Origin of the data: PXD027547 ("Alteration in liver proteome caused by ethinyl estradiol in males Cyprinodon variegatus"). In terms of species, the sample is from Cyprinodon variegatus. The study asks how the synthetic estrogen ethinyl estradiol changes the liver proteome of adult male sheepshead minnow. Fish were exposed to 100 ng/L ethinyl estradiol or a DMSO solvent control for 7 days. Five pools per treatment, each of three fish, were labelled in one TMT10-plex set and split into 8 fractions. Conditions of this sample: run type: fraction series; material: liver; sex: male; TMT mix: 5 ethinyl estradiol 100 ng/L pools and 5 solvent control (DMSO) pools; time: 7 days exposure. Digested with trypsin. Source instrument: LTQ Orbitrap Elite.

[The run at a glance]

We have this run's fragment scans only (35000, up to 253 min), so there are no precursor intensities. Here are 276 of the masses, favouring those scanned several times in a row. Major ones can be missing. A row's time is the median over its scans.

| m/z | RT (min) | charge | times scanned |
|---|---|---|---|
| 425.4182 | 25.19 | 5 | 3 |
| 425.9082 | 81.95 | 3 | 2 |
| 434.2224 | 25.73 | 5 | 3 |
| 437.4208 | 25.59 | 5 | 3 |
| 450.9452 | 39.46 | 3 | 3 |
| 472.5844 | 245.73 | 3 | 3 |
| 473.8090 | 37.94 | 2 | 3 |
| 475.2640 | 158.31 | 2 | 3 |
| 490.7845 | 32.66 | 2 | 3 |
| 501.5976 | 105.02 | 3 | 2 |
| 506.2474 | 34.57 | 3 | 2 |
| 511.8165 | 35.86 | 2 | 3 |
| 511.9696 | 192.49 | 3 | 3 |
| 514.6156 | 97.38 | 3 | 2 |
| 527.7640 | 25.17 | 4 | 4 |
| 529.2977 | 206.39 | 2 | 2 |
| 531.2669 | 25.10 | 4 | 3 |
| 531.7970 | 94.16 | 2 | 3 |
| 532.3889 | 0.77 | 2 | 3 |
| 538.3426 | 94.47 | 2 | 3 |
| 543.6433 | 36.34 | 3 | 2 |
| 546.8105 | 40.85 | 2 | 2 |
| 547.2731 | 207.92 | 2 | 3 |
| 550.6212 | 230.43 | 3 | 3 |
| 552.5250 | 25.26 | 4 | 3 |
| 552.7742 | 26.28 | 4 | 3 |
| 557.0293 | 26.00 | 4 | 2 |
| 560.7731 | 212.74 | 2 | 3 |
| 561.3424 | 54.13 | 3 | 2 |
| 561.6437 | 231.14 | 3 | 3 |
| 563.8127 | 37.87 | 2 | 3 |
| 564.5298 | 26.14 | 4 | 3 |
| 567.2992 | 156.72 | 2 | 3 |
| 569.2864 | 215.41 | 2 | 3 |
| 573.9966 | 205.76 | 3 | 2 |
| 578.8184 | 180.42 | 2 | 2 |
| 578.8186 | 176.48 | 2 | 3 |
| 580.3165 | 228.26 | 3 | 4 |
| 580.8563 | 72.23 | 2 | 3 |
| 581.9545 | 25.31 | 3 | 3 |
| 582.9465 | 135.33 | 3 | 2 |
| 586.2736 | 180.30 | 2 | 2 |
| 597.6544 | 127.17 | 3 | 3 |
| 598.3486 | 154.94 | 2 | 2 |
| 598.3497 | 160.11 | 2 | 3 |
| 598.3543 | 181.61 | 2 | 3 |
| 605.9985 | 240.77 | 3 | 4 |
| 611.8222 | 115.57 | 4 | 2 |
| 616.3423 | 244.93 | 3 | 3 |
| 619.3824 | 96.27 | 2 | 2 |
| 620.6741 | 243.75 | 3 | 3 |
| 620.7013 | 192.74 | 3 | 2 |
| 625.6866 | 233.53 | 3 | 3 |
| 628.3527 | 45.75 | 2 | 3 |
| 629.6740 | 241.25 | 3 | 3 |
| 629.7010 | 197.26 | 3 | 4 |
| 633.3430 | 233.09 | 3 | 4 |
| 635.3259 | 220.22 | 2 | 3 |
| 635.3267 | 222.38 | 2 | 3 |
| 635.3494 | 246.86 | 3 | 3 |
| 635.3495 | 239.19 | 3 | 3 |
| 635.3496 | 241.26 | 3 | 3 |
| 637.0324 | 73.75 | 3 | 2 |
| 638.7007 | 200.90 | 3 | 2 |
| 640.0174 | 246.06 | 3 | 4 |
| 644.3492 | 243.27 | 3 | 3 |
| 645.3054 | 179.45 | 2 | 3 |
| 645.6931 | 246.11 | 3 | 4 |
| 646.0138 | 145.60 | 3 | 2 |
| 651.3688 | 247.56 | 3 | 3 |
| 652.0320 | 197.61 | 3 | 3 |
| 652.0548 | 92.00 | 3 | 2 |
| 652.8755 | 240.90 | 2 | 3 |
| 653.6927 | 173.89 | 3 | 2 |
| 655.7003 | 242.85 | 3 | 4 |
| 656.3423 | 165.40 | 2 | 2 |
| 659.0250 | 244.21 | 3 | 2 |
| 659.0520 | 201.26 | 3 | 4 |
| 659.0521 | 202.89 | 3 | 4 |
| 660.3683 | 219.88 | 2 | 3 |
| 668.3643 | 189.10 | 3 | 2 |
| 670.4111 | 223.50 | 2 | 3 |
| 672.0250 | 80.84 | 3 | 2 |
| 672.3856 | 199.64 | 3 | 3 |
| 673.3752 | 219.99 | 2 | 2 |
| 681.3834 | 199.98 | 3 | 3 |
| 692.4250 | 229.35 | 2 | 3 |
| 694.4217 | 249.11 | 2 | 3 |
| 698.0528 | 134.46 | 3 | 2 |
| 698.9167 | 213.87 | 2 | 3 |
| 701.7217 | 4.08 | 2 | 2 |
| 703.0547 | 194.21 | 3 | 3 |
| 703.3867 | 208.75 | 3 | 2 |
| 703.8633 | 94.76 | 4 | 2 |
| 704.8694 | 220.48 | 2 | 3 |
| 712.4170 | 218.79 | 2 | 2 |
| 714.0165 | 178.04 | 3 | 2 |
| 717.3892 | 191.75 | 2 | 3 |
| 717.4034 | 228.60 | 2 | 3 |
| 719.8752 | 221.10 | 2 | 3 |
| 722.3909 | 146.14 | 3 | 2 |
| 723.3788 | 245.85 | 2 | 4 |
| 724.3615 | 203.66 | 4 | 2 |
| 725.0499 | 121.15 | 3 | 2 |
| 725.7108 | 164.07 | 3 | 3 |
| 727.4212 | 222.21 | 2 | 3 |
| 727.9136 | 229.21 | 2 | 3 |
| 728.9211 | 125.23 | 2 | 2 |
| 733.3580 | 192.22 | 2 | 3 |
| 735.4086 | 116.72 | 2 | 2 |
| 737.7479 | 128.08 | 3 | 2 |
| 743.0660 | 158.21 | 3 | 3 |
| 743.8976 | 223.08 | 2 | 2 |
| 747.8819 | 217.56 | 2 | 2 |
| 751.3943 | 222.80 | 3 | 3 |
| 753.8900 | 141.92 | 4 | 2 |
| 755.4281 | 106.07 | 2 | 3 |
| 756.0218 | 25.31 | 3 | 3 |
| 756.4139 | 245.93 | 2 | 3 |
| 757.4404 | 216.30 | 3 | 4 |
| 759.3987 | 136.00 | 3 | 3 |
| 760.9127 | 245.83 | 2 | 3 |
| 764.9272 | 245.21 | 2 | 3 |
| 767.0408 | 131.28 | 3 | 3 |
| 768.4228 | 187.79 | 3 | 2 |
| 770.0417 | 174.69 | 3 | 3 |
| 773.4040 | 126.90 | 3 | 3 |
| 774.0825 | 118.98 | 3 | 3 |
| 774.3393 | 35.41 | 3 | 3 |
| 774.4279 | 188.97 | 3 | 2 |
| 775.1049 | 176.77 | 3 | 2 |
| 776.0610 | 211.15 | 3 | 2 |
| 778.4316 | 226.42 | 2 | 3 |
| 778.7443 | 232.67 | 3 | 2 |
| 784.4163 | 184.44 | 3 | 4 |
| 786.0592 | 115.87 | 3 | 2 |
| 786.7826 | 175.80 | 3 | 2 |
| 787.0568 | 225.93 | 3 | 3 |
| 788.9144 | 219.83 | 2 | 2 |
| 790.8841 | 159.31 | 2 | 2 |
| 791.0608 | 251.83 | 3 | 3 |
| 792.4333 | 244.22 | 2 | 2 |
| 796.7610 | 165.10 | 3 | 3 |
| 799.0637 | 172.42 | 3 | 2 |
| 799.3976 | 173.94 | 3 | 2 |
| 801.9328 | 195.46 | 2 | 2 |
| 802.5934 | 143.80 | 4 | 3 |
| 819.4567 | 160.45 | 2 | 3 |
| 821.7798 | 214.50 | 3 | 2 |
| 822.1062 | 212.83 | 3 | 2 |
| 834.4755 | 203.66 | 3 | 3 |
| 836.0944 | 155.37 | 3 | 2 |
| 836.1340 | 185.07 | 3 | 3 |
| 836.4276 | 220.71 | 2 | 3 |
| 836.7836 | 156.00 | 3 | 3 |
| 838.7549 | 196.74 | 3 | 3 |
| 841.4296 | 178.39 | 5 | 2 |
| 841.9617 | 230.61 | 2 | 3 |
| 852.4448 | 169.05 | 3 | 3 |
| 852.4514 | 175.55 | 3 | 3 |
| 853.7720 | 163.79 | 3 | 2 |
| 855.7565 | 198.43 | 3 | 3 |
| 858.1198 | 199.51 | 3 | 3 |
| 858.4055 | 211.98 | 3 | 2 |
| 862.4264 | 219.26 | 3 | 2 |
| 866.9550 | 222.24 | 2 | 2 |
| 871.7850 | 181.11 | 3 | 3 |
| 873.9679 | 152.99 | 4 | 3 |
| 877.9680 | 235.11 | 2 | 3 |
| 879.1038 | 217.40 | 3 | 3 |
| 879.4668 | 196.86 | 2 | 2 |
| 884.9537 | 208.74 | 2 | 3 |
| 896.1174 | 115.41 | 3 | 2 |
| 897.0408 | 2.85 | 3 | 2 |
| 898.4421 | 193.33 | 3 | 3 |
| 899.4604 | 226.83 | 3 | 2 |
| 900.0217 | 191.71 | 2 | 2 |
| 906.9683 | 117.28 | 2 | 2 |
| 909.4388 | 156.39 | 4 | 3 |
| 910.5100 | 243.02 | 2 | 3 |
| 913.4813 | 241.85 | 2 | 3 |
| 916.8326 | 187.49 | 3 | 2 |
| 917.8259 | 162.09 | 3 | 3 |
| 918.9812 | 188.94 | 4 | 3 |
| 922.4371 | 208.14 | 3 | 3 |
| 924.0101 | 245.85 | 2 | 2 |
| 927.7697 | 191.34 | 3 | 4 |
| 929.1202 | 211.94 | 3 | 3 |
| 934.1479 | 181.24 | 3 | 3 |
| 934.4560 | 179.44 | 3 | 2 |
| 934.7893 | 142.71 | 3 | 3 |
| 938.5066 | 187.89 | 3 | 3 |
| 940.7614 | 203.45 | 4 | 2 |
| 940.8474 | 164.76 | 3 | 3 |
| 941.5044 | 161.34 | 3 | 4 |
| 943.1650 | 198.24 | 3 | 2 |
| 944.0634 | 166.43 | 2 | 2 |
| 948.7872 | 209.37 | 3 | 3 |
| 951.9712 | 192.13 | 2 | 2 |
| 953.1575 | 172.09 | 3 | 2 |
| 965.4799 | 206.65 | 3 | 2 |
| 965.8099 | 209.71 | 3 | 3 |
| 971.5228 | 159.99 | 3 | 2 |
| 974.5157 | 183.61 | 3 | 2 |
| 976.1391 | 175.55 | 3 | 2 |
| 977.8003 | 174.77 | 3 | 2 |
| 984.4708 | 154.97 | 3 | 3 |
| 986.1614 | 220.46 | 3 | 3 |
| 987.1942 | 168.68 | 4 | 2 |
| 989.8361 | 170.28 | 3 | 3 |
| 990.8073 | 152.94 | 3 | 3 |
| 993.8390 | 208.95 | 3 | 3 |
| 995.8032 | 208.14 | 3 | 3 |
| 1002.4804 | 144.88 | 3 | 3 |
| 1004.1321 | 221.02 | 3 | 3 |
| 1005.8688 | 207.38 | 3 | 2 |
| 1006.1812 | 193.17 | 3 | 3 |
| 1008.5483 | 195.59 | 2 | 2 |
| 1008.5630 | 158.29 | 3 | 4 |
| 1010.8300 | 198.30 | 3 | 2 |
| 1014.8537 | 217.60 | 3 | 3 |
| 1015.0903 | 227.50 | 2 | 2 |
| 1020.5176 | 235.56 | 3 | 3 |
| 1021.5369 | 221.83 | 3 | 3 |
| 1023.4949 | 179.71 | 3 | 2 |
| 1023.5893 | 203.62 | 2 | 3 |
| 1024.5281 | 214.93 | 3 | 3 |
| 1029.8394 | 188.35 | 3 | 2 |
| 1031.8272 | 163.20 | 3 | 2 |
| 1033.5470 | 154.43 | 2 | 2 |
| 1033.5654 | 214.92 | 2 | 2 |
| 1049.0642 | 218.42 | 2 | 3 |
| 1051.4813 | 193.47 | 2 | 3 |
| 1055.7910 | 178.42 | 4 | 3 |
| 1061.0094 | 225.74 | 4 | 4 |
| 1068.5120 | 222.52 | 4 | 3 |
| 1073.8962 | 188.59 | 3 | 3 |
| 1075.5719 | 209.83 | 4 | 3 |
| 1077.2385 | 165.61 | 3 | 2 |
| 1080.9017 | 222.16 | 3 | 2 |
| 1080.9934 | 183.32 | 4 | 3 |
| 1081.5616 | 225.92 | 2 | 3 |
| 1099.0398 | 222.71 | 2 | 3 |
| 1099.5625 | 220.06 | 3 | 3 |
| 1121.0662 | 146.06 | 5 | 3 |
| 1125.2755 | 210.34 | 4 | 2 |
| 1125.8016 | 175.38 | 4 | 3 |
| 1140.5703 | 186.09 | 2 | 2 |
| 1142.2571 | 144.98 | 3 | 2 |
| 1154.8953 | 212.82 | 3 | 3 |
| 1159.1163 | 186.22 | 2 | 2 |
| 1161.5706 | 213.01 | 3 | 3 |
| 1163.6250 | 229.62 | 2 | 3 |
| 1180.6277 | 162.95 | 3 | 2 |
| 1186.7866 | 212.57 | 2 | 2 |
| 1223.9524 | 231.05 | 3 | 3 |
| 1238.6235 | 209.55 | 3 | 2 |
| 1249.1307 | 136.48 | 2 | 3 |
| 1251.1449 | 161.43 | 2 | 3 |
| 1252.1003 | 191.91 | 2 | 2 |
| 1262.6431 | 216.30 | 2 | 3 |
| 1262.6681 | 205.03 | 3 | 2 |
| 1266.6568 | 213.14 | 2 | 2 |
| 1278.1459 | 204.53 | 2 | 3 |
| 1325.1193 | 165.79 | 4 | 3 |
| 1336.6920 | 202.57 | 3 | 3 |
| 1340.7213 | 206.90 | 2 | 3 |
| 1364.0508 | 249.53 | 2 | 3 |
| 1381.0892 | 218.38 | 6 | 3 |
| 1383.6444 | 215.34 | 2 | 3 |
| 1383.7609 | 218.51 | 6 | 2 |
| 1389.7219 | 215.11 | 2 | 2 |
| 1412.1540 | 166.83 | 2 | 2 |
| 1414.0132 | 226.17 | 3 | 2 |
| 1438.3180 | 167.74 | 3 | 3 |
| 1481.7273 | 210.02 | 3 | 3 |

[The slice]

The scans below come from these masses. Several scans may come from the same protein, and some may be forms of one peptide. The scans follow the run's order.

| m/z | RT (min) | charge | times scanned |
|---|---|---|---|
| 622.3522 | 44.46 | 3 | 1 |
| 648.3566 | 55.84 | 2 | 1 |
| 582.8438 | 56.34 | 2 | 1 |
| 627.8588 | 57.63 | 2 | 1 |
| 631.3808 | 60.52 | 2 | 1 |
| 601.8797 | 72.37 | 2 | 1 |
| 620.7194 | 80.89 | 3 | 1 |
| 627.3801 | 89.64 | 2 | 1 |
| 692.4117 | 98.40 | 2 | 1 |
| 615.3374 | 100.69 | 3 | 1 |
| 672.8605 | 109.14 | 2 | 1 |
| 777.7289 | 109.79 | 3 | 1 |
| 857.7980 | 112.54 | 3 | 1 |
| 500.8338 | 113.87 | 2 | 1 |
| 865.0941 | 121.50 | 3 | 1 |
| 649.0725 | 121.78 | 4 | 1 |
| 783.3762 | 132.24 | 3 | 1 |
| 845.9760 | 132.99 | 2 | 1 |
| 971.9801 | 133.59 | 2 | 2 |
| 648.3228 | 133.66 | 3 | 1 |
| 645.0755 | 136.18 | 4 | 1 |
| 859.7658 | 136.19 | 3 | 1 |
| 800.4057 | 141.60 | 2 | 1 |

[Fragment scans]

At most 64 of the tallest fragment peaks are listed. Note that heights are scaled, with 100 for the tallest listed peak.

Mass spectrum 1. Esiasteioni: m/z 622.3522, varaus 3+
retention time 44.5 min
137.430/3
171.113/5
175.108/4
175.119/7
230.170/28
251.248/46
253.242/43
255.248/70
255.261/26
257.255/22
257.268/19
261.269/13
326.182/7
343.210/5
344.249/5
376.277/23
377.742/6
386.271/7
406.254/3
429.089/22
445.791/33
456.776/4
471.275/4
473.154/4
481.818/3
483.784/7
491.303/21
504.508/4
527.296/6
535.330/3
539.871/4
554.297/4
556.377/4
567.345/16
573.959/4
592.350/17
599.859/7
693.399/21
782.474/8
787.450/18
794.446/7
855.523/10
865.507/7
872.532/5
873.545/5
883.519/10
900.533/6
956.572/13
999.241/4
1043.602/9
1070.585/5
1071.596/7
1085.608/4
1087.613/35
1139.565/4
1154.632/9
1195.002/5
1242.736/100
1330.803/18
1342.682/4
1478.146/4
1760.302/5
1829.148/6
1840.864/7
Peptide: (+229.16)-RPTPTTTSTTTDK(+229.16)
Est. probability: 0.99
From: Microtubule-associated protein (A0A3Q2FJ64)
Ion assignments:
* 230.170 = whole tag
* 376.277 = y1
* 386.271 = b1
* 483.784 = b7-H2O++
* 491.303 = y2
* 527.296 = b8-H2O++
* 556.377 = a3
* 567.345 = b3-NH3
* 592.350 = y3
* 693.399 = y4
* 782.474 = b5
* 794.446 = y5
* 855.523 = a6
* 865.507 = b6-H2O
* 883.519 = b6
* 1043.602 = a8
* 1071.596 = b8
* 1154.632 = b9-H2O

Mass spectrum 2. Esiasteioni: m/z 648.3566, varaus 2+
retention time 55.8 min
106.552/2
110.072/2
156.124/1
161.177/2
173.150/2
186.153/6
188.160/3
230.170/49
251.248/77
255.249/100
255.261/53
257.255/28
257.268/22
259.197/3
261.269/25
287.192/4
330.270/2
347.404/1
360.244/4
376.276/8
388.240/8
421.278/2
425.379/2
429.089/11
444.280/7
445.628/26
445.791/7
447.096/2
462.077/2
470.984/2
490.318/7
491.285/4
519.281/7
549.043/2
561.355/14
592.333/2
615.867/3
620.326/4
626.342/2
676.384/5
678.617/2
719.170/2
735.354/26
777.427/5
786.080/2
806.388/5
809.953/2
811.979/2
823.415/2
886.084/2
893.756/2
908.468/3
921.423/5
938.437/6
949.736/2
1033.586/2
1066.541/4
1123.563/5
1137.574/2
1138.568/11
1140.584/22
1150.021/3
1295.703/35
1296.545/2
Peptide: (+229.16)-GTMTDANK(+229.16)
Est. probability: 0.99
From: Tetraspanin (A0A3Q2CRN7)
Ion assignments:
* 230.170 = whole tag
* 259.197 = a1
* 287.192 = b1
* 360.244 = a2
* 376.276 = y1
* 388.240 = b2
* 490.318 = y2
* 491.285 = a3
* 519.281 = b3
* 561.355 = y3
* 592.333 = a4
* 620.326 = b4
* 676.384 = y4
* 735.354 = b5
* 777.427 = y5
* 806.388 = b6
* 908.468 = y6
* 1295.703 = p

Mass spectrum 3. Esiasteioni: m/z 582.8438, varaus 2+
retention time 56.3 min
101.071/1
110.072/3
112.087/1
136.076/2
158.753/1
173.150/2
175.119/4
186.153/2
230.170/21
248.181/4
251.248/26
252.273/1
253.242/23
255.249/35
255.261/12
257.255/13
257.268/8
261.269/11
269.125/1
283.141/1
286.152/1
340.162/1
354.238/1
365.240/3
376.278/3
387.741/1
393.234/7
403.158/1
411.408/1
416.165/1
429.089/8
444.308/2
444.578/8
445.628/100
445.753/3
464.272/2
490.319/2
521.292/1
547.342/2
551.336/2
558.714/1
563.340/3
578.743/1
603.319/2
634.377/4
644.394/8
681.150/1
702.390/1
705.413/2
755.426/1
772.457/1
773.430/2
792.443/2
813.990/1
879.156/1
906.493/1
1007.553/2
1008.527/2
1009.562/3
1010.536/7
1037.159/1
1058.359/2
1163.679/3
Peptide: (+229.16)-YQPGGGK(+229.16)
Est. probability: 0.90
From: Microtubule-associated protein (A0A3Q2FJ64)
Ion assignments:
* 101.071 = immonium Q
* 136.076 = immonium Y
* 230.170 = whole tag
* 365.240 = a1
* 376.278 = y1
* 393.234 = b1
* 490.319 = y3
* 521.292 = b2
* 547.342 = y4
* 644.394 = y5
* 755.426 = y6-NH3
* 772.457 = y6

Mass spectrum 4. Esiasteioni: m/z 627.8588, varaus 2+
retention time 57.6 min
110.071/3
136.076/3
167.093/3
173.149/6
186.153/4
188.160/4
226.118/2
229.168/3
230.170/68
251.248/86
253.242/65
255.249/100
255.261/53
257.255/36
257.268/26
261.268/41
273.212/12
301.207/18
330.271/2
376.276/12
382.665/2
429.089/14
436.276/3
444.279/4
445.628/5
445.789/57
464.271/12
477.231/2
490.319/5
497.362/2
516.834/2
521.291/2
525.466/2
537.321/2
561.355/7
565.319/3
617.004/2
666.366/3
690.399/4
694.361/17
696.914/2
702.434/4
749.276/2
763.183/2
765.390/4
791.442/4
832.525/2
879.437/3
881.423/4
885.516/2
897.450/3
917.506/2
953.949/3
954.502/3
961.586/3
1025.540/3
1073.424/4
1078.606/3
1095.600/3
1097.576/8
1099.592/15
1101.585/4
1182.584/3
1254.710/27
Peptide: (+229.16)-AYTEANK(+229.16)
Est. probability: 0.90
From: Pyruvate carboxylase (A0A3Q2FYH2)
Ion assignments:
* 136.076 = immonium Y
* 230.170 = whole tag
* 273.212 = a1
* 301.207 = b1
* 376.276 = y1
* 436.276 = a2
* 464.271 = b2
* 490.319 = y2
* 537.321 = a3
* 561.355 = y3
* 565.319 = b3
* 666.366 = a4
* 690.399 = y4
* 694.361 = b4
* 765.390 = b5
* 791.442 = y5
* 879.437 = b6
* 954.502 = y6
* 1254.710 = p

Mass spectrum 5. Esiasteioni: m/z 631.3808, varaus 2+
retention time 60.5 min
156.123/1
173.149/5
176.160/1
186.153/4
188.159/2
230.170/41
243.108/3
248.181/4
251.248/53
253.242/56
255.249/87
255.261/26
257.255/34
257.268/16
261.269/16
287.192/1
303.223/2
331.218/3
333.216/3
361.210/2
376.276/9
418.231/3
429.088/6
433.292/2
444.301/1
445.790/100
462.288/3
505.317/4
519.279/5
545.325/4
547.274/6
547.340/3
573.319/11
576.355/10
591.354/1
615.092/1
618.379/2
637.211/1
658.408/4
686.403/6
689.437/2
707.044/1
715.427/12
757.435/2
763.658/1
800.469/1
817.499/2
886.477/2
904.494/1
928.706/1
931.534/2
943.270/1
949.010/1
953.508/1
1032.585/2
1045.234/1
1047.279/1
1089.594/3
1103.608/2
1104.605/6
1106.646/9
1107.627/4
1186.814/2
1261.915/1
Peptide: (+229.16)-TNQIAEK(+229.16)
Est. probability: 0.85
From: Microtubule-associated protein (A0A3Q2FJ64)
Ion assignments:
* 230.170 = whole tag
* 303.223 = a1
* 331.218 = b1
* 376.276 = y1
* 505.317 = y2
* 545.325 = a3
* 573.319 = b3
* 576.355 = y3
* 658.408 = a4
* 686.403 = b4
* 689.437 = y4
* 757.435 = b5
* 800.469 = y5-NH3
* 817.499 = y5
* 886.477 = b6
* 931.534 = y6

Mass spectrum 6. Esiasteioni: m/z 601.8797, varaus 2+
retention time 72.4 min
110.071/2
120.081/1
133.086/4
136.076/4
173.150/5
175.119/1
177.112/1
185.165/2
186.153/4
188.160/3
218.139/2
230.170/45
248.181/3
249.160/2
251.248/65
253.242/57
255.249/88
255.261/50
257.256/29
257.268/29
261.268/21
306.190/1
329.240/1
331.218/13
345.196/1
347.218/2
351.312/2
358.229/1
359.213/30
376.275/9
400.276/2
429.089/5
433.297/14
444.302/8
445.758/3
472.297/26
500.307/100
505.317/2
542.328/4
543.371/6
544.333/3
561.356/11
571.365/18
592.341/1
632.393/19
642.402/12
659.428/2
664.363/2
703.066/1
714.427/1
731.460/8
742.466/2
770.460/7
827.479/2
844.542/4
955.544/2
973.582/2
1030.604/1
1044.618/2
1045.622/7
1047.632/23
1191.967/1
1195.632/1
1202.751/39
Peptide: (+229.16)-ELVAQGK(+229.16)
Est. probability: 0.85
From: Talin 2a (TLN2, A0A3Q2DPG8)
Ion assignments:
* 230.170 = whole tag
* 331.218 = a1
* 359.213 = b1
* 376.275 = y1
* 433.297 = y2
* 444.302 = a2
* 472.297 = b2
* 543.371 = a3
* 544.333 = y3-NH3
* 561.356 = y3
* 571.365 = b3
* 632.393 = y4
* 642.402 = b4
* 731.460 = y5
* 742.466 = a5
* 770.460 = b5
* 827.479 = b6
* 844.542 = y6
* 1202.751 = p

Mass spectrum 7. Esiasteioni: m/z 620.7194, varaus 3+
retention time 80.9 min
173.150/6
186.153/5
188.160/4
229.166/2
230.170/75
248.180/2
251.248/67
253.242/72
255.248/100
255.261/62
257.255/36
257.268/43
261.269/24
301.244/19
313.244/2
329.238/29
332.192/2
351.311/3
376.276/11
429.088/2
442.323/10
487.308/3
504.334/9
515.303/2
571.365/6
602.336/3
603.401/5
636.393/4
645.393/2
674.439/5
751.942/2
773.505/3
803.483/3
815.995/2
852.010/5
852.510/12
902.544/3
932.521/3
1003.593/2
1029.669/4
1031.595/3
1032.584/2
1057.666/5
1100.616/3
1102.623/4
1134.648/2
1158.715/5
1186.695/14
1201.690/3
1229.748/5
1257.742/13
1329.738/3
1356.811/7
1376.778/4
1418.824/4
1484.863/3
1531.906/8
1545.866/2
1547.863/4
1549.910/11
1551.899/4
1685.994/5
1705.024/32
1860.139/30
Peptide: (+229.16)-VIEK(+229.16)EEAVQK(+229.16)
Est. probability: 0.99
From: Microtubule-associated protein (A0A3Q2FJ64)
Ion assignments:
* 230.170 = whole tag
* 301.244 = a1
* 329.238 = b1
* 376.276 = y1
* 442.323 = b2
* 487.308 = y2-NH3
* 504.334 = y2
* 571.365 = b3
* 603.401 = y3
* 636.393 = y7-H2O++
* 645.393 = y7++
* 674.439 = y4
* 803.483 = y5
* 932.521 = y6
* 1029.669 = a5
* 1057.666 = b5
* 1229.748 = a7
* 1257.742 = b7
* 1356.811 = b8
* 1418.824 = y8
* 1484.863 = b9
* 1531.906 = y9
* 1860.139 = p

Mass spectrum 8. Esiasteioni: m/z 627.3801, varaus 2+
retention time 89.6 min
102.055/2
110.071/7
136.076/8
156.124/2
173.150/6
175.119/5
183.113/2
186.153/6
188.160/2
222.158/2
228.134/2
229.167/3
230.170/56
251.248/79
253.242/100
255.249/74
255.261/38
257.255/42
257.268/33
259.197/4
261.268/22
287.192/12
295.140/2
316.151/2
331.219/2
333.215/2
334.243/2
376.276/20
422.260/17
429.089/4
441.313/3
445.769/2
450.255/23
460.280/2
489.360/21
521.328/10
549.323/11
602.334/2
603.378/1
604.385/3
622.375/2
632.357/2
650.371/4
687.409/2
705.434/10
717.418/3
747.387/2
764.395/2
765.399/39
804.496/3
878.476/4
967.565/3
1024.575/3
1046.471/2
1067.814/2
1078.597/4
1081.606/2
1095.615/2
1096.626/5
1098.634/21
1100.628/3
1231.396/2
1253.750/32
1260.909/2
Peptide: (+229.16)-GYVTDIK(+229.16)
Est. probability: 0.95
From: Cathepsin L.1 (A0A3Q2D3A3)
Ion assignments:
* 136.076 = immonium Y
* 230.170 = whole tag
* 259.197 = a1
* 287.192 = b1
* 316.151 = internal-VTD
* 376.276 = y1
* 422.260 = a2
* 450.255 = b2
* 489.360 = y2
* 521.328 = a3
* 549.323 = b3
* 604.385 = y3
* 622.375 = a4
* 632.357 = b4-H2O
* 650.371 = b4
* 705.434 = y4
* 747.387 = b5-H2O
* 765.399 = b5
* 804.496 = y5
* 878.476 = b6
* 967.565 = y6
* 1253.750 = p

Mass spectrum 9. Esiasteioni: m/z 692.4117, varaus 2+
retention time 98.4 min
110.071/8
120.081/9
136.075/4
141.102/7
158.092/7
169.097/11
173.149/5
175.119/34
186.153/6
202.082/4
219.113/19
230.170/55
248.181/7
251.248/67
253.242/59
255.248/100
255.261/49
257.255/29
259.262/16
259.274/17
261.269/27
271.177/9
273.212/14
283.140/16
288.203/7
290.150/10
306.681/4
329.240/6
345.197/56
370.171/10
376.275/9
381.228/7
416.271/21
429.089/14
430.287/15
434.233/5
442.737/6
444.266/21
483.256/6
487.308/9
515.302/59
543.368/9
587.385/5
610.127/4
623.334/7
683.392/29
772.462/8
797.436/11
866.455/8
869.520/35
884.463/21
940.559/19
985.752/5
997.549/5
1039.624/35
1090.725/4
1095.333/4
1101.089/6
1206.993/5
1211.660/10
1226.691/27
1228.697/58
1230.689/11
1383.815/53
Peptide: (+229.16)-DVAPANSLVIR
Est. probability: 0.99
From: Ig-like domain-containing protein (A0A3Q2CZL4)
Ion assignments:
* 158.092 = y1-NH3
* 175.119 = y1
* 230.170 = whole tag
* 271.177 = y2-NH3
* 283.140 = internal-PAN
* 288.203 = y2
* 345.197 = b1
* 370.171 = internal-PANS
* 416.271 = a2
* 444.266 = b2
* 483.256 = internal-PANSL
* 487.308 = a3
* 515.302 = b3
* 587.385 = y5
* 683.392 = b5
* 772.462 = y7
* 797.436 = b6
* 866.455 = b7-H2O
* 869.520 = y8
* 884.463 = b7
* 940.559 = y9
* 997.549 = b8
* 1039.624 = y10
* 1383.815 = p

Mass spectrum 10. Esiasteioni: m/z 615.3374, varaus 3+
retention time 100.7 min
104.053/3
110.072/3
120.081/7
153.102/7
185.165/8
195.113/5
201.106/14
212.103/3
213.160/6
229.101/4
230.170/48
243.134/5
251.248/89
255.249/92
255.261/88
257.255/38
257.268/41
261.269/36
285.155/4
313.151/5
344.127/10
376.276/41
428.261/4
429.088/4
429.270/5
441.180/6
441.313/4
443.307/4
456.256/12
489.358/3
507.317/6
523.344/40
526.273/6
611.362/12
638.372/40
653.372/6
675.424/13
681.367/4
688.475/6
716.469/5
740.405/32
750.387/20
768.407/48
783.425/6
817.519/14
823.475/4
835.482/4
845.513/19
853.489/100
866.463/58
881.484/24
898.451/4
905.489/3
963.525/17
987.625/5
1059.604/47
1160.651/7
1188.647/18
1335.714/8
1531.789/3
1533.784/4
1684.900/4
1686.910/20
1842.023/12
Peptide: IEGRPGASLPPMDFK(+229.16)
Est. probability: 0.99
From: Pyruvate carboxylase (A0A3Q2FYH2)
Ion assignments:
* 104.053 = immonium M
* 120.081 = immonium F
* 230.170 = whole tag
* 243.134 = b2
* 313.151 = internal-PGAS
* 344.127 = internal-PMD
* 376.276 = y1
* 428.261 = a4
* 441.180 = internal-PPMD
* 456.256 = b4
* 523.344 = y2
* 638.372 = y3
* 653.372 = a7
* 681.367 = b7
* 740.405 = a8
* 750.387 = b8-H2O
* 768.407 = b8
* 853.489 = a9
* 866.463 = y5
* 881.484 = b9
* 963.525 = y6

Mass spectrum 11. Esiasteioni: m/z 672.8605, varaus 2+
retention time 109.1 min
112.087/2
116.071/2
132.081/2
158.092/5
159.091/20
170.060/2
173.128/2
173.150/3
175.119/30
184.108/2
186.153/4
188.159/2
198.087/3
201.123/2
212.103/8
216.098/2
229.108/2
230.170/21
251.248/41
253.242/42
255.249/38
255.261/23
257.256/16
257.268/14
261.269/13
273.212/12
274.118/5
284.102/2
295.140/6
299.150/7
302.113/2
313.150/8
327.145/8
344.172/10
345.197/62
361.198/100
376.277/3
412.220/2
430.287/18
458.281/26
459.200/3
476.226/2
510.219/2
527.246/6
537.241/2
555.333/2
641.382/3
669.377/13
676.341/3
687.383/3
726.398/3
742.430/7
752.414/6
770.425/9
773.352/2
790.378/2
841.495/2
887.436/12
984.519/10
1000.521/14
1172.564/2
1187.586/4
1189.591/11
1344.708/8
Peptide: (+229.16)-DLPNTVDWR
Est. probability: 0.99
From: Cathepsin L.1 (A0A3Q2D3A3)
Ion assignments:
* 112.087 = immonium R-NH3
* 158.092 = y1-NH3
* 159.091 = immonium W
* 173.128 = internal-TV-CO
* 175.119 = y1
* 184.108 = internal-PN-CO
* 198.087 = internal-NT-H2O
* 201.123 = internal-TV
* 212.103 = internal-PN
* 216.098 = internal-NT
* 230.170 = whole tag
* 274.118 = internal-DW-CO
* 295.140 = internal-PNT-H2O
* 302.113 = internal-DW
* 313.150 = internal-PNT
* 344.172 = y2-NH3
* 345.197 = b1
* 361.198 = y2
* 412.220 = internal-PNTV
* 430.287 = a2
* 458.281 = b2
* 459.200 = y3-NH3
* 476.226 = y3
* 527.246 = internal-PNTVD
* 555.333 = b3
* 641.382 = a4
* 669.377 = b4
* 676.341 = y5
* 742.430 = a5
* 752.414 = b5-H2O
* 770.425 = b5
* 773.352 = y6-NH3
* 790.378 = y6
* 887.436 = y7
* 984.519 = b7
* 1000.521 = y8
* 1344.708 = p

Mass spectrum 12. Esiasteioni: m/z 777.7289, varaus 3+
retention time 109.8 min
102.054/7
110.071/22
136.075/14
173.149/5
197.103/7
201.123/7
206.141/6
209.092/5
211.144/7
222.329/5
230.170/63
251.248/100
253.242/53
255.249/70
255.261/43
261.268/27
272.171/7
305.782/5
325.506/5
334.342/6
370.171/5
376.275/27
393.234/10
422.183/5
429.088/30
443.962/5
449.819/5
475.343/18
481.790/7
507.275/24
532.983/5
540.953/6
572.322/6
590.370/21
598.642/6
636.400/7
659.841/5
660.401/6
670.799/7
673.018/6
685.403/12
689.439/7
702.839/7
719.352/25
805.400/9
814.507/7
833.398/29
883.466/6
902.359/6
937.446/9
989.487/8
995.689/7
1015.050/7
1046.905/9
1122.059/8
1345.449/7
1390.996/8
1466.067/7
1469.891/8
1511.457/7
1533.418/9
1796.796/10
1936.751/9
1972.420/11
Peptide: (+229.16)-YNPDNVGATC(+57.02)TGYVDVK(+229.16)
Est. probability: 0.99
From: Cathepsin L.1 (A0A3Q2D3A3)
Ion assignments:
* 136.075 = immonium Y
* 230.170 = whole tag
* 376.275 = y1
* 393.234 = b1
* 475.343 = y2
* 507.275 = b2
* 590.370 = y3
* 689.439 = y4
* 719.352 = b4
* 805.400 = a5
* 833.398 = b5
* 989.487 = b7

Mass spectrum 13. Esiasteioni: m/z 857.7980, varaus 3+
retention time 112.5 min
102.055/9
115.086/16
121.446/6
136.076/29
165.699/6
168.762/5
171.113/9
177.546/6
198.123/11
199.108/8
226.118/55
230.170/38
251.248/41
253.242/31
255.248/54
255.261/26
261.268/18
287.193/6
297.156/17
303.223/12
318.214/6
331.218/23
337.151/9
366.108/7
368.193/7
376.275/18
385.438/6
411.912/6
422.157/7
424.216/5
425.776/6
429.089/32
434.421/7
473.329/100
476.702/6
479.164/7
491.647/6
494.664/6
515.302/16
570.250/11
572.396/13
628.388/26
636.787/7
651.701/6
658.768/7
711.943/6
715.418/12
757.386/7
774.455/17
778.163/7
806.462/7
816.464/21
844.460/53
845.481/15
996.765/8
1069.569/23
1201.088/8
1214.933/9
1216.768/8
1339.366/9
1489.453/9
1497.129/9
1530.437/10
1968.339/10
Peptide: (+229.16)-TPSISEPQYPTPQAASDVPK(+229.16)
Est. probability: 0.99
From: Microtubule-associated protein (A0A3Q2FJ64)
Ion assignments:
* 102.055 = immonium E
* 136.076 = immonium Y
* 230.170 = whole tag
* 297.156 = internal-PQA
* 303.223 = a1
* 331.218 = b1
* 368.193 = internal-PQAA
* 376.275 = y1
* 424.216 = internal-PTPQ
* 473.329 = y2
* 515.302 = b3
* 570.250 = internal-PQAASD
* 572.396 = y3
* 628.388 = b4
* 715.418 = b5
* 774.455 = y5
* 816.464 = a6
* 844.460 = b6
* 1069.569 = b8

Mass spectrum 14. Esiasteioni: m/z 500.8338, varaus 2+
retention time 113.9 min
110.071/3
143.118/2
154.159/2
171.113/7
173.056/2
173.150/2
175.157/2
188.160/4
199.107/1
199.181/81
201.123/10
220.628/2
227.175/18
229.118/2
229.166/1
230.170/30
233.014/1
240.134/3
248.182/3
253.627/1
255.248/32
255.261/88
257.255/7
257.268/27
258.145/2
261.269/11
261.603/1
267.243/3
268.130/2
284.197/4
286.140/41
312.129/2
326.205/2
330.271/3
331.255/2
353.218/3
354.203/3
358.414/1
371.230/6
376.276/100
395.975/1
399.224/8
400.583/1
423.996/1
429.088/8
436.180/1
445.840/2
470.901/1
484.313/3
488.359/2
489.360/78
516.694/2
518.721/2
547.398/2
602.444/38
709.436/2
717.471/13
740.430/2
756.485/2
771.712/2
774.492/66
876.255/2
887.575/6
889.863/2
Peptide: LLGDLIK(+229.16)
Est. probability: 0.99
From: Pyruvate carboxylase (A0A3Q2FYH2)
Ion assignments:
* 143.118 = internal-LG-CO
* 171.113 = internal-LG
* 173.056 = internal-GD
* 199.181 = a2
* 201.123 = internal-DL-CO
* 227.175 = b2
* 229.118 = internal-DL
* 230.170 = whole tag
* 284.197 = b3
* 286.140 = internal-LGD
* 371.230 = a4
* 376.276 = y1
* 399.224 = b4
* 489.360 = y2
* 602.444 = y3
* 717.471 = y4
* 756.485 = y5-H2O
* 774.492 = y5
* 887.575 = y6

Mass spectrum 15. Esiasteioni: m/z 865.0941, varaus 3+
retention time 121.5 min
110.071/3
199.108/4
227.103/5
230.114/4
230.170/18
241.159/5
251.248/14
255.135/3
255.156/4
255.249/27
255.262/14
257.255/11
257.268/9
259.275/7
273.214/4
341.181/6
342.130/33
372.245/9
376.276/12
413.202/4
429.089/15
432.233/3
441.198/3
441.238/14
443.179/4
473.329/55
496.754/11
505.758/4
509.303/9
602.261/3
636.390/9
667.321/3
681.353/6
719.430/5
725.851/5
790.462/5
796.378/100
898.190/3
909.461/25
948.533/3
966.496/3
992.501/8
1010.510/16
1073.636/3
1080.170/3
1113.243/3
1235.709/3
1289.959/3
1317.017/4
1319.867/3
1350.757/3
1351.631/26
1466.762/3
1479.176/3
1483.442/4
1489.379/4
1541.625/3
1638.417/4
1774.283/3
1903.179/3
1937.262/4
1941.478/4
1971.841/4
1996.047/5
Peptide: (+229.16)-AAHGDDITPEDVMSAAM(+15.99)YPK(+229.16)
Est. probability: 0.55
Other contenders: (+229.16)-AAHGDDITPEDVM(+15.99)SAAMYPK(+229.16) (0.45)
Localization is not certain.
From: Pyruvate carboxylase (A0A3Q2FYH2)
Ion assignments for the first candidate:
* 110.071 = immonium H
* 199.108 = internal-TP
* 227.103 = internal-PE
* 230.114 = internal-SAA
* 230.170 = whole tag
* 255.156 = b3++
* 273.214 = a1
* 341.181 = b5++
* 342.130 = internal-PED
* 372.245 = b2
* 376.276 = y1
* 441.198 = internal-PEDV
* 441.238 = internal-ITPE
* 443.179 = internal-TPED
* 473.329 = y2
* 496.754 = b8-H2O++
* 505.758 = b8++
* 509.303 = b3
* 636.390 = y3
* 667.321 = b11-H2O++
* 681.353 = b5
* 719.430 = y4-CH4SO
* 725.851 = b12++
* 790.462 = y5-CH4SO
* 796.378 = b6
* 909.461 = b7
* 948.533 = y7-CH4SO
* 992.501 = b8-H2O
* 1010.510 = b8
* 1351.631 = b11

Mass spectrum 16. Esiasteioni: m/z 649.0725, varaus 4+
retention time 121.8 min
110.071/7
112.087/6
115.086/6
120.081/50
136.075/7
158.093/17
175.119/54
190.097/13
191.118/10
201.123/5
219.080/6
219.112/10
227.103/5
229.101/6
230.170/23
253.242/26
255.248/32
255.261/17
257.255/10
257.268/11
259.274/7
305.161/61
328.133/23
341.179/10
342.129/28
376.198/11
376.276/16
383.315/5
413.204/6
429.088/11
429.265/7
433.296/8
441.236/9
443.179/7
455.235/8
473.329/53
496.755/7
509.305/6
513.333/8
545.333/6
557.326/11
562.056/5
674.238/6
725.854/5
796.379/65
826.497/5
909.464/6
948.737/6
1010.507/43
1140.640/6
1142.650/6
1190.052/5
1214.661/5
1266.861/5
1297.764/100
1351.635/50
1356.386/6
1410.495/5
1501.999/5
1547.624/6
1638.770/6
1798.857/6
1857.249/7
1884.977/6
Peptide: (+229.16)-AAHGDDITPEDVMSAAM(+15.99)YPK(+229.16)
Est. probability: 0.65
Other contenders: (+229.16)-AAHGDDITPEDVM(+15.99)SAAMYPK(+229.16) (0.25)
Localization is not certain.
From: Pyruvate carboxylase (A0A3Q2FYH2)
Ion assignments for the first candidate:
* 110.071 = immonium H
* 136.075 = immonium Y
* 230.170 = whole tag
* 341.179 = b5++
* 342.129 = internal-PED
* 376.276 = y1
* 441.236 = internal-ITPE
* 443.179 = internal-TPED
* 455.235 = b7++
* 473.329 = y2
* 496.755 = b8-H2O++
* 509.305 = b3
* 725.854 = b12++
* 796.379 = b6
* 909.464 = b7
* 1010.507 = b8
* 1351.635 = b11

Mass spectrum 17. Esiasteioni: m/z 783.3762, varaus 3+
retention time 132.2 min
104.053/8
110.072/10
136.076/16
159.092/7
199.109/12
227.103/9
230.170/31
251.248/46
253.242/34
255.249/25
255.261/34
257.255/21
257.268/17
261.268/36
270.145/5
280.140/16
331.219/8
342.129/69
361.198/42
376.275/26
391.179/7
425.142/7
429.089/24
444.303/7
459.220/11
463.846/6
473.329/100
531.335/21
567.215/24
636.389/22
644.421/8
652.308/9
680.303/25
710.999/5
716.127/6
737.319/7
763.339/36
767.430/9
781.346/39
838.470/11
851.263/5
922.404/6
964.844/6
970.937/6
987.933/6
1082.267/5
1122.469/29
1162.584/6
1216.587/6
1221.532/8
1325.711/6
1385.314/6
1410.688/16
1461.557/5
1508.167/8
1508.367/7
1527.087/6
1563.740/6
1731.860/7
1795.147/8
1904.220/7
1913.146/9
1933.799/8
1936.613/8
Peptide: AAHGDDITPEDVMSAAMYPK(+229.16)
Est. probability: 0.99
From: Pyruvate carboxylase (A0A3Q2FYH2)
Ion assignments:
* 104.053 = immonium M
* 110.072 = immonium H
* 136.076 = immonium Y
* 230.170 = whole tag
* 280.140 = b3
* 342.129 = internal-PED
* 376.275 = y1
* 391.179 = b8++
* 425.142 = internal-HGDD
* 473.329 = y2
* 567.215 = b6
* 636.389 = y3
* 652.308 = a7
* 680.303 = b7
* 763.339 = b8-H2O
* 767.430 = y4
* 781.346 = b8
* 838.470 = y5
* 1122.469 = b11
* 1221.532 = b12

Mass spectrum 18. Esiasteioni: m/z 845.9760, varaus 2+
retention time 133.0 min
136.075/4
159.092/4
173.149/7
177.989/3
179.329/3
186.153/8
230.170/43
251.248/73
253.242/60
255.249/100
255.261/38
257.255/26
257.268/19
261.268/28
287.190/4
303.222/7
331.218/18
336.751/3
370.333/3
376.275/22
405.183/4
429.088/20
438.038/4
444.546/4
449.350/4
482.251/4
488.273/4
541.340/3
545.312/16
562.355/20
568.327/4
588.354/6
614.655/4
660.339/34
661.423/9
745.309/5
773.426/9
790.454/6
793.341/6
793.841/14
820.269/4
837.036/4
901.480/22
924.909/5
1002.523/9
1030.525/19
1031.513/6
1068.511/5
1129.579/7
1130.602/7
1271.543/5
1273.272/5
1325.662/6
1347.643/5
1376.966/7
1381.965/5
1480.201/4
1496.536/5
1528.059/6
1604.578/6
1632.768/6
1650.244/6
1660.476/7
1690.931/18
Peptide: (+229.16)-TVDDLQEVWK(+229.16)
Est. probability: 0.99
From: Tetraspanin (A0A3Q2CRN7)
Ion assignments:
* 159.092 = immonium W
* 230.170 = whole tag
* 303.222 = a1
* 331.218 = b1
* 376.275 = y1
* 545.312 = b3
* 562.355 = y2
* 660.339 = b4
* 661.423 = y3
* 773.426 = b5
* 901.480 = b6
* 1002.523 = a7
* 1030.525 = b7
* 1690.931 = p

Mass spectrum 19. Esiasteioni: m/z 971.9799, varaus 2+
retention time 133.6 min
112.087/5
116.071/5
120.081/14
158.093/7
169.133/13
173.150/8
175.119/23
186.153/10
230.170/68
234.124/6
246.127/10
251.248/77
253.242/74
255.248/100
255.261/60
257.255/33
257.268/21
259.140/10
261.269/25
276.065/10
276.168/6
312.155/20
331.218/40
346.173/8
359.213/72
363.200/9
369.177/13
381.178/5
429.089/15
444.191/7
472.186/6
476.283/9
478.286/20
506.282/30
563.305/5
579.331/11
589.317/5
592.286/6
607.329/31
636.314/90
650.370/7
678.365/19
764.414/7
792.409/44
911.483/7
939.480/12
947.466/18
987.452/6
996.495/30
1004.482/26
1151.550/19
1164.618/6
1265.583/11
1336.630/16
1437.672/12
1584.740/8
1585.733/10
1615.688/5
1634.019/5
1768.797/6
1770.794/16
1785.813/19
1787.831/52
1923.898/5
Peptide: (+229.16)-EFTANFGPVDC(+57.02)LSTR
Est. probability: 0.99
From: Pyruvate carboxylase (A0A3Q2FYH2)
Ion assignments:
* 112.087 = immonium R-NH3
* 120.081 = immonium F
* 158.093 = y1-NH3
* 175.119 = y1
* 230.170 = whole tag
* 259.140 = y2-NH3
* 276.065 = internal-DC(+57.02)
* 276.168 = y2
* 312.155 = internal-PVD
* 331.218 = a1
* 346.173 = y3-NH3
* 359.213 = b1
* 363.200 = y3
* 369.177 = internal-GPVD
* 472.186 = internal-PVDC(+57.02)
* 476.283 = y4
* 478.286 = a2
* 506.282 = b2
* 579.331 = a3
* 589.317 = b3-H2O
* 607.329 = b3
* 636.314 = y5
* 650.370 = a4
* 678.365 = b4
* 764.414 = a5
* 792.409 = b5
* 911.483 = a6
* 939.480 = b6
* 947.466 = y8
* 987.452 = y9-NH3
* 996.495 = b7
* 1004.482 = y9
* 1151.550 = y10
* 1265.583 = y11
* 1336.630 = y12
* 1437.672 = y13
* 1584.740 = y14
* 1585.733 = y14 isotope

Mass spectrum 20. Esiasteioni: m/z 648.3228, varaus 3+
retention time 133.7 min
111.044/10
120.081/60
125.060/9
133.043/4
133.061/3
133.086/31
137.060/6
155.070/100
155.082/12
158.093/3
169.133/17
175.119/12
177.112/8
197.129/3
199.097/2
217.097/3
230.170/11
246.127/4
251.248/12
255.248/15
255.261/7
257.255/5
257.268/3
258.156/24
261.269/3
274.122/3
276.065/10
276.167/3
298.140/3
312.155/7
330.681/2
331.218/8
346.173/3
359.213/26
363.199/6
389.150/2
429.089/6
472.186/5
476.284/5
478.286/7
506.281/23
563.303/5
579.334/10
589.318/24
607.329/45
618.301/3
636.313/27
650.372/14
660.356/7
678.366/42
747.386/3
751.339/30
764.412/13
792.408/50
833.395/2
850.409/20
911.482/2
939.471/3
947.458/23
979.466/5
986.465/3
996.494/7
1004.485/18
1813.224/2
Same neutral mass as scan 19, in a different charge state and at about the same time. Shared peaks include that scan's b7, y1, y2, y3, y4, y5, y8 and y9.
Peptide: (+229.16)-EFTANFGPVDC(+57.02)LSTR
Est. probability: 0.99
From: Pyruvate carboxylase (A0A3Q2FYH2)
Ion assignments:
* 120.081 = immonium F
* 133.043 = immonium C(cam)
* 155.082 = internal-GP
* 158.093 = y1-NH3
* 169.133 = internal-PV-CO
* 175.119 = y1
* 197.129 = internal-PV
* 230.170 = whole tag
* 246.127 = internal-C(+57.02)L-CO
* 258.156 = y2-H2O
* 274.122 = internal-C(+57.02)L
* 276.065 = internal-DC(+57.02)
* 276.167 = y2
* 312.155 = internal-PVD
* 331.218 = a1
* 346.173 = y3-NH3
* 359.213 = b1
* 363.199 = y3
* 389.150 = internal-DC(+57.02)L
* 472.186 = internal-PVDC(+57.02)
* 476.284 = y4
* 478.286 = a2
* 506.281 = b2
* 579.334 = a3
* 589.318 = b3-H2O
* 607.329 = b3
* 618.301 = y5-H2O
* 636.313 = y5
* 650.372 = a4
* 660.356 = b4-H2O
* 678.366 = b4
* 751.339 = y6
* 764.412 = a5
* 792.408 = b5
* 850.409 = y7
* 911.482 = a6
* 939.471 = b6
* 947.458 = y8
* 979.466 = b7-NH3
* 986.465 = y9-H2O
* 996.494 = b7
* 1004.485 = y9

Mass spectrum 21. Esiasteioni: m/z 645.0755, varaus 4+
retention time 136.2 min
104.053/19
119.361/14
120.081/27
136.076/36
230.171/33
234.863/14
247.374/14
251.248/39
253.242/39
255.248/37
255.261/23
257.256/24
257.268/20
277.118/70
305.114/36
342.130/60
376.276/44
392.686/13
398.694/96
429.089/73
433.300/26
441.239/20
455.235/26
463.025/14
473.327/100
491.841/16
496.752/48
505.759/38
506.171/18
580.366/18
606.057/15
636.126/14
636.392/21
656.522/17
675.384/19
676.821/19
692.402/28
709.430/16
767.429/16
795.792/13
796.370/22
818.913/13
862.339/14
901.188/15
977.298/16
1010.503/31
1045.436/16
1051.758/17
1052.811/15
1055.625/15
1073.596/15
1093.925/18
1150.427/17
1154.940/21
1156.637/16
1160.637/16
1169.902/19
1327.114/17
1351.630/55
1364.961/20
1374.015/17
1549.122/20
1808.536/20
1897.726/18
Relative to scan 17, this peptide measures about 229.17 Da heavier. The peaks in common include scan 17's y1, y2, y3 and y4. Shifted by that mass, divided by the ion's charge: scan 17's b6 to 796.370, b8 to 1010.503, b8++ to 505.759, b11 to 1351.630.
Peptide: (+229.16)-AAHGDDITPEDVMSAAMYPK(+229.16)
Est. probability: 0.90
From: Pyruvate carboxylase (A0A3Q2FYH2)
Ion assignments:
* 104.053 = immonium M
* 136.076 = immonium Y
* 230.171 = whole tag
* 342.130 = internal-PED
* 376.276 = y1
* 398.694 = b6++
* 455.235 = b7++
* 473.327 = y2
* 496.752 = b8-H2O++
* 505.759 = b8++
* 636.392 = y3
* 767.429 = y4
* 796.370 = b6
* 1010.503 = b8
* 1351.630 = b11

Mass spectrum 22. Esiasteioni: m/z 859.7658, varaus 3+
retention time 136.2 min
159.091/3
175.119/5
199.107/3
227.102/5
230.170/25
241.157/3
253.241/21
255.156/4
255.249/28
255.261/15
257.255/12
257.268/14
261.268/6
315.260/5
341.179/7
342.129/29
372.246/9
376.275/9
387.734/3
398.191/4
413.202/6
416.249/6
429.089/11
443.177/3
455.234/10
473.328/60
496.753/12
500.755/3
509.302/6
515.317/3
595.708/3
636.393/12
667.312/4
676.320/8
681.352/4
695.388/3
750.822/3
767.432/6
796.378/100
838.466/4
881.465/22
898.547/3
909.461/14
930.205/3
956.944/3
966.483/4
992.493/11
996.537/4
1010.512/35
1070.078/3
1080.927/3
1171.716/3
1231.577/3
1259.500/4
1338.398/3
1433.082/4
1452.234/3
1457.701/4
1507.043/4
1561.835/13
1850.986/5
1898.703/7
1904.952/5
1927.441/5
Same neutral mass as scan 21, in a different charge state and at about the same time. The peaks in common include that scan's b6, b7++, b8, y1, y2, y3 and y4.
Peptide: (+229.16)-AAHGDDITPEDVMSAAMYPK(+229.16)
Est. probability: 0.99
From: Pyruvate carboxylase (A0A3Q2FYH2)
Ion assignments:
* 199.107 = internal-TP
* 227.102 = internal-PE
* 230.170 = whole tag
* 255.156 = b3++
* 341.179 = b5++
* 342.129 = internal-PED
* 372.246 = b2
* 376.275 = y1
* 443.177 = internal-TPED
* 455.234 = b7++
* 473.328 = y2
* 496.753 = b8-H2O++
* 509.302 = b3
* 636.393 = y3
* 667.312 = b11-H2O++
* 676.320 = b11++
* 681.352 = b5
* 767.432 = y4
* 796.378 = b6
* 838.466 = y5
* 881.465 = a7
* 909.461 = b7
* 992.493 = b8-H2O
* 996.537 = y7
* 1010.512 = b8

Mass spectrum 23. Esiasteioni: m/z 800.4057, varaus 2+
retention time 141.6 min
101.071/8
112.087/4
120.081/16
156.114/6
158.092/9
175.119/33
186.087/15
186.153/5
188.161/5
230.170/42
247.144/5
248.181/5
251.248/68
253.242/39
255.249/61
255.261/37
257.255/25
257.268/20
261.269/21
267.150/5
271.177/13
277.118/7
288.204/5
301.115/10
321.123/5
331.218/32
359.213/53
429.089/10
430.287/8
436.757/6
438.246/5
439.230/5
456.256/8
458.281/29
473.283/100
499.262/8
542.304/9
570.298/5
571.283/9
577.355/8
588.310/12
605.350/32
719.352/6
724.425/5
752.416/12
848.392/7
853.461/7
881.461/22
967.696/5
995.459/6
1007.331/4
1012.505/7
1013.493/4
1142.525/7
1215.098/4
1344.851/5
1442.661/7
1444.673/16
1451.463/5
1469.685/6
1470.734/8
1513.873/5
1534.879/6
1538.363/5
Peptide: (+229.16)-EVFFEMN(+0.98)GQLR
Est. probability: 0.99
From: Pyruvate carboxylase (A0A3Q2FYH2)
Ion assignments:
* 101.071 = immonium Q
* 112.087 = immonium R-NH3
* 120.081 = immonium F
* 158.092 = y1-NH3
* 175.119 = y1
* 186.087 = internal-GQ
* 230.170 = whole tag
* 247.144 = internal-VF
* 271.177 = y2-NH3
* 277.118 = internal-FE
* 288.204 = y2
* 301.115 = internal-N(+0.98)GQ
* 331.218 = a1
* 359.213 = b1
* 430.287 = a2
* 456.256 = y4-NH3
* 458.281 = b2
* 473.283 = y4
* 571.283 = y5-NH3
* 577.355 = a3
* 588.310 = y5
* 605.350 = b3
* 719.352 = y6
* 724.425 = a4
* 752.416 = b4
* 848.392 = y7
* 853.461 = a5
* 881.461 = b5
* 995.459 = y8
* 1012.505 = b6
* 1142.525 = y9

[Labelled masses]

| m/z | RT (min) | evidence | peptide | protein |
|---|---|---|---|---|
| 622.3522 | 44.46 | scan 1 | (+229.16)-RPTPTTTSTTTDK(+229.16) | Microtubule-associated protein (A0A3Q2FJ64) |
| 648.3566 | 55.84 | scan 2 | (+229.16)-GTMTDANK(+229.16) | Tetraspanin (A0A3Q2CRN7) |
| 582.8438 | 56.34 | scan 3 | (+229.16)-YQPGGGK(+229.16) | Microtubule-associated protein (A0A3Q2FJ64) |
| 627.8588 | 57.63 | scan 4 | (+229.16)-AYTEANK(+229.16) | Pyruvate carboxylase (A0A3Q2FYH2) |
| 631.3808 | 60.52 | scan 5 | (+229.16)-TNQIAEK(+229.16) | Microtubule-associated protein (A0A3Q2FJ64) |
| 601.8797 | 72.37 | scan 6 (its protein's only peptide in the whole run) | (+229.16)-ELVAQGK(+229.16) | TLN2 (rests on one peptide) |
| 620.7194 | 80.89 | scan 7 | (+229.16)-VIEK(+229.16)EEAVQK(+229.16) | Microtubule-associated protein (A0A3Q2FJ64) |
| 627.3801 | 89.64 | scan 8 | (+229.16)-GYVTDIK(+229.16) | Cathepsin L.1 (A0A3Q2D3A3) |
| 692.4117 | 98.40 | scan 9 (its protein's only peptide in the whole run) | (+229.16)-DVAPANSLVIR | Ig-like domain-containing protein (A0A3Q2CZL4) (rests on one peptide) |
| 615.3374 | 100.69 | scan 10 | IEGRPGASLPPMDFK(+229.16) | Pyruvate carboxylase (A0A3Q2FYH2) |
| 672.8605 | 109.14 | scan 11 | (+229.16)-DLPNTVDWR | Cathepsin L.1 (A0A3Q2D3A3) |
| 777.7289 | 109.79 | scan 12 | (+229.16)-YNPDNVGATC(+57.02)TGYVDVK(+229.16) | Cathepsin L.1 (A0A3Q2D3A3) |
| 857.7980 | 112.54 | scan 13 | (+229.16)-TPSISEPQYPTPQAASDVPK(+229.16) | Microtubule-associated protein (A0A3Q2FJ64) |
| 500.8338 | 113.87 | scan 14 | LLGDLIK(+229.16) | Pyruvate carboxylase (A0A3Q2FYH2) |
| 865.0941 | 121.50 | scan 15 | (+229.16)-AAHGDDITPEDVMSAAM(+15.99)YPK(+229.16) (site uncertain) | Pyruvate carboxylase (A0A3Q2FYH2) |
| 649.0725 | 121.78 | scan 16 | (+229.16)-AAHGDDITPEDVMSAAM(+15.99)YPK(+229.16) (site uncertain) | Pyruvate carboxylase (A0A3Q2FYH2) |
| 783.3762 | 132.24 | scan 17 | AAHGDDITPEDVMSAAMYPK(+229.16) | Pyruvate carboxylase (A0A3Q2FYH2) |
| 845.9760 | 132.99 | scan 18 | (+229.16)-TVDDLQEVWK(+229.16) | Tetraspanin (A0A3Q2CRN7) |
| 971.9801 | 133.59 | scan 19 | (+229.16)-EFTANFGPVDC(+57.02)LSTR | Pyruvate carboxylase (A0A3Q2FYH2) |
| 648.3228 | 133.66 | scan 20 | (+229.16)-EFTANFGPVDC(+57.02)LSTR | Pyruvate carboxylase (A0A3Q2FYH2) |
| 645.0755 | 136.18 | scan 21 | (+229.16)-AAHGDDITPEDVMSAAMYPK(+229.16) | Pyruvate carboxylase (A0A3Q2FYH2) |
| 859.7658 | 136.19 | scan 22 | (+229.16)-AAHGDDITPEDVMSAAMYPK(+229.16) | Pyruvate carboxylase (A0A3Q2FYH2) |
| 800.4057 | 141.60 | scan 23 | (+229.16)-EVFFEMN(+0.98)GQLR | Pyruvate carboxylase (A0A3Q2FYH2) |

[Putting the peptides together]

- Scans 1, 3, 5, 7 and 13: 5 peptides of Microtubule-associated protein (A0A3Q2FJ64). These scans cover residues 134-153, 754-763, 860-866, 1134-1146 and 1362-1368 of its 1545 residues.
- Scans 2 and 18: 2 peptides of Tetraspanin (A0A3Q2CRN7). These scans cover residues 136-145 and 180-187 of its 240 residues.
- Scans 4, 10, 14, 15, 16, 17, 19, 20, 21, 22 and 23: 6 peptides of Pyruvate carboxylase (A0A3Q2FYH2). These scans cover residues 894-907, 975-989, 997-1016, 1023-1037 and 1076-1086 of its 1180 residues.
- Scans 8, 11 and 12: 3 peptides of Cathepsin L.1 (A0A3Q2D3A3). These scans cover residues 117-125, 128-134 and 217-233 of its 334 residues.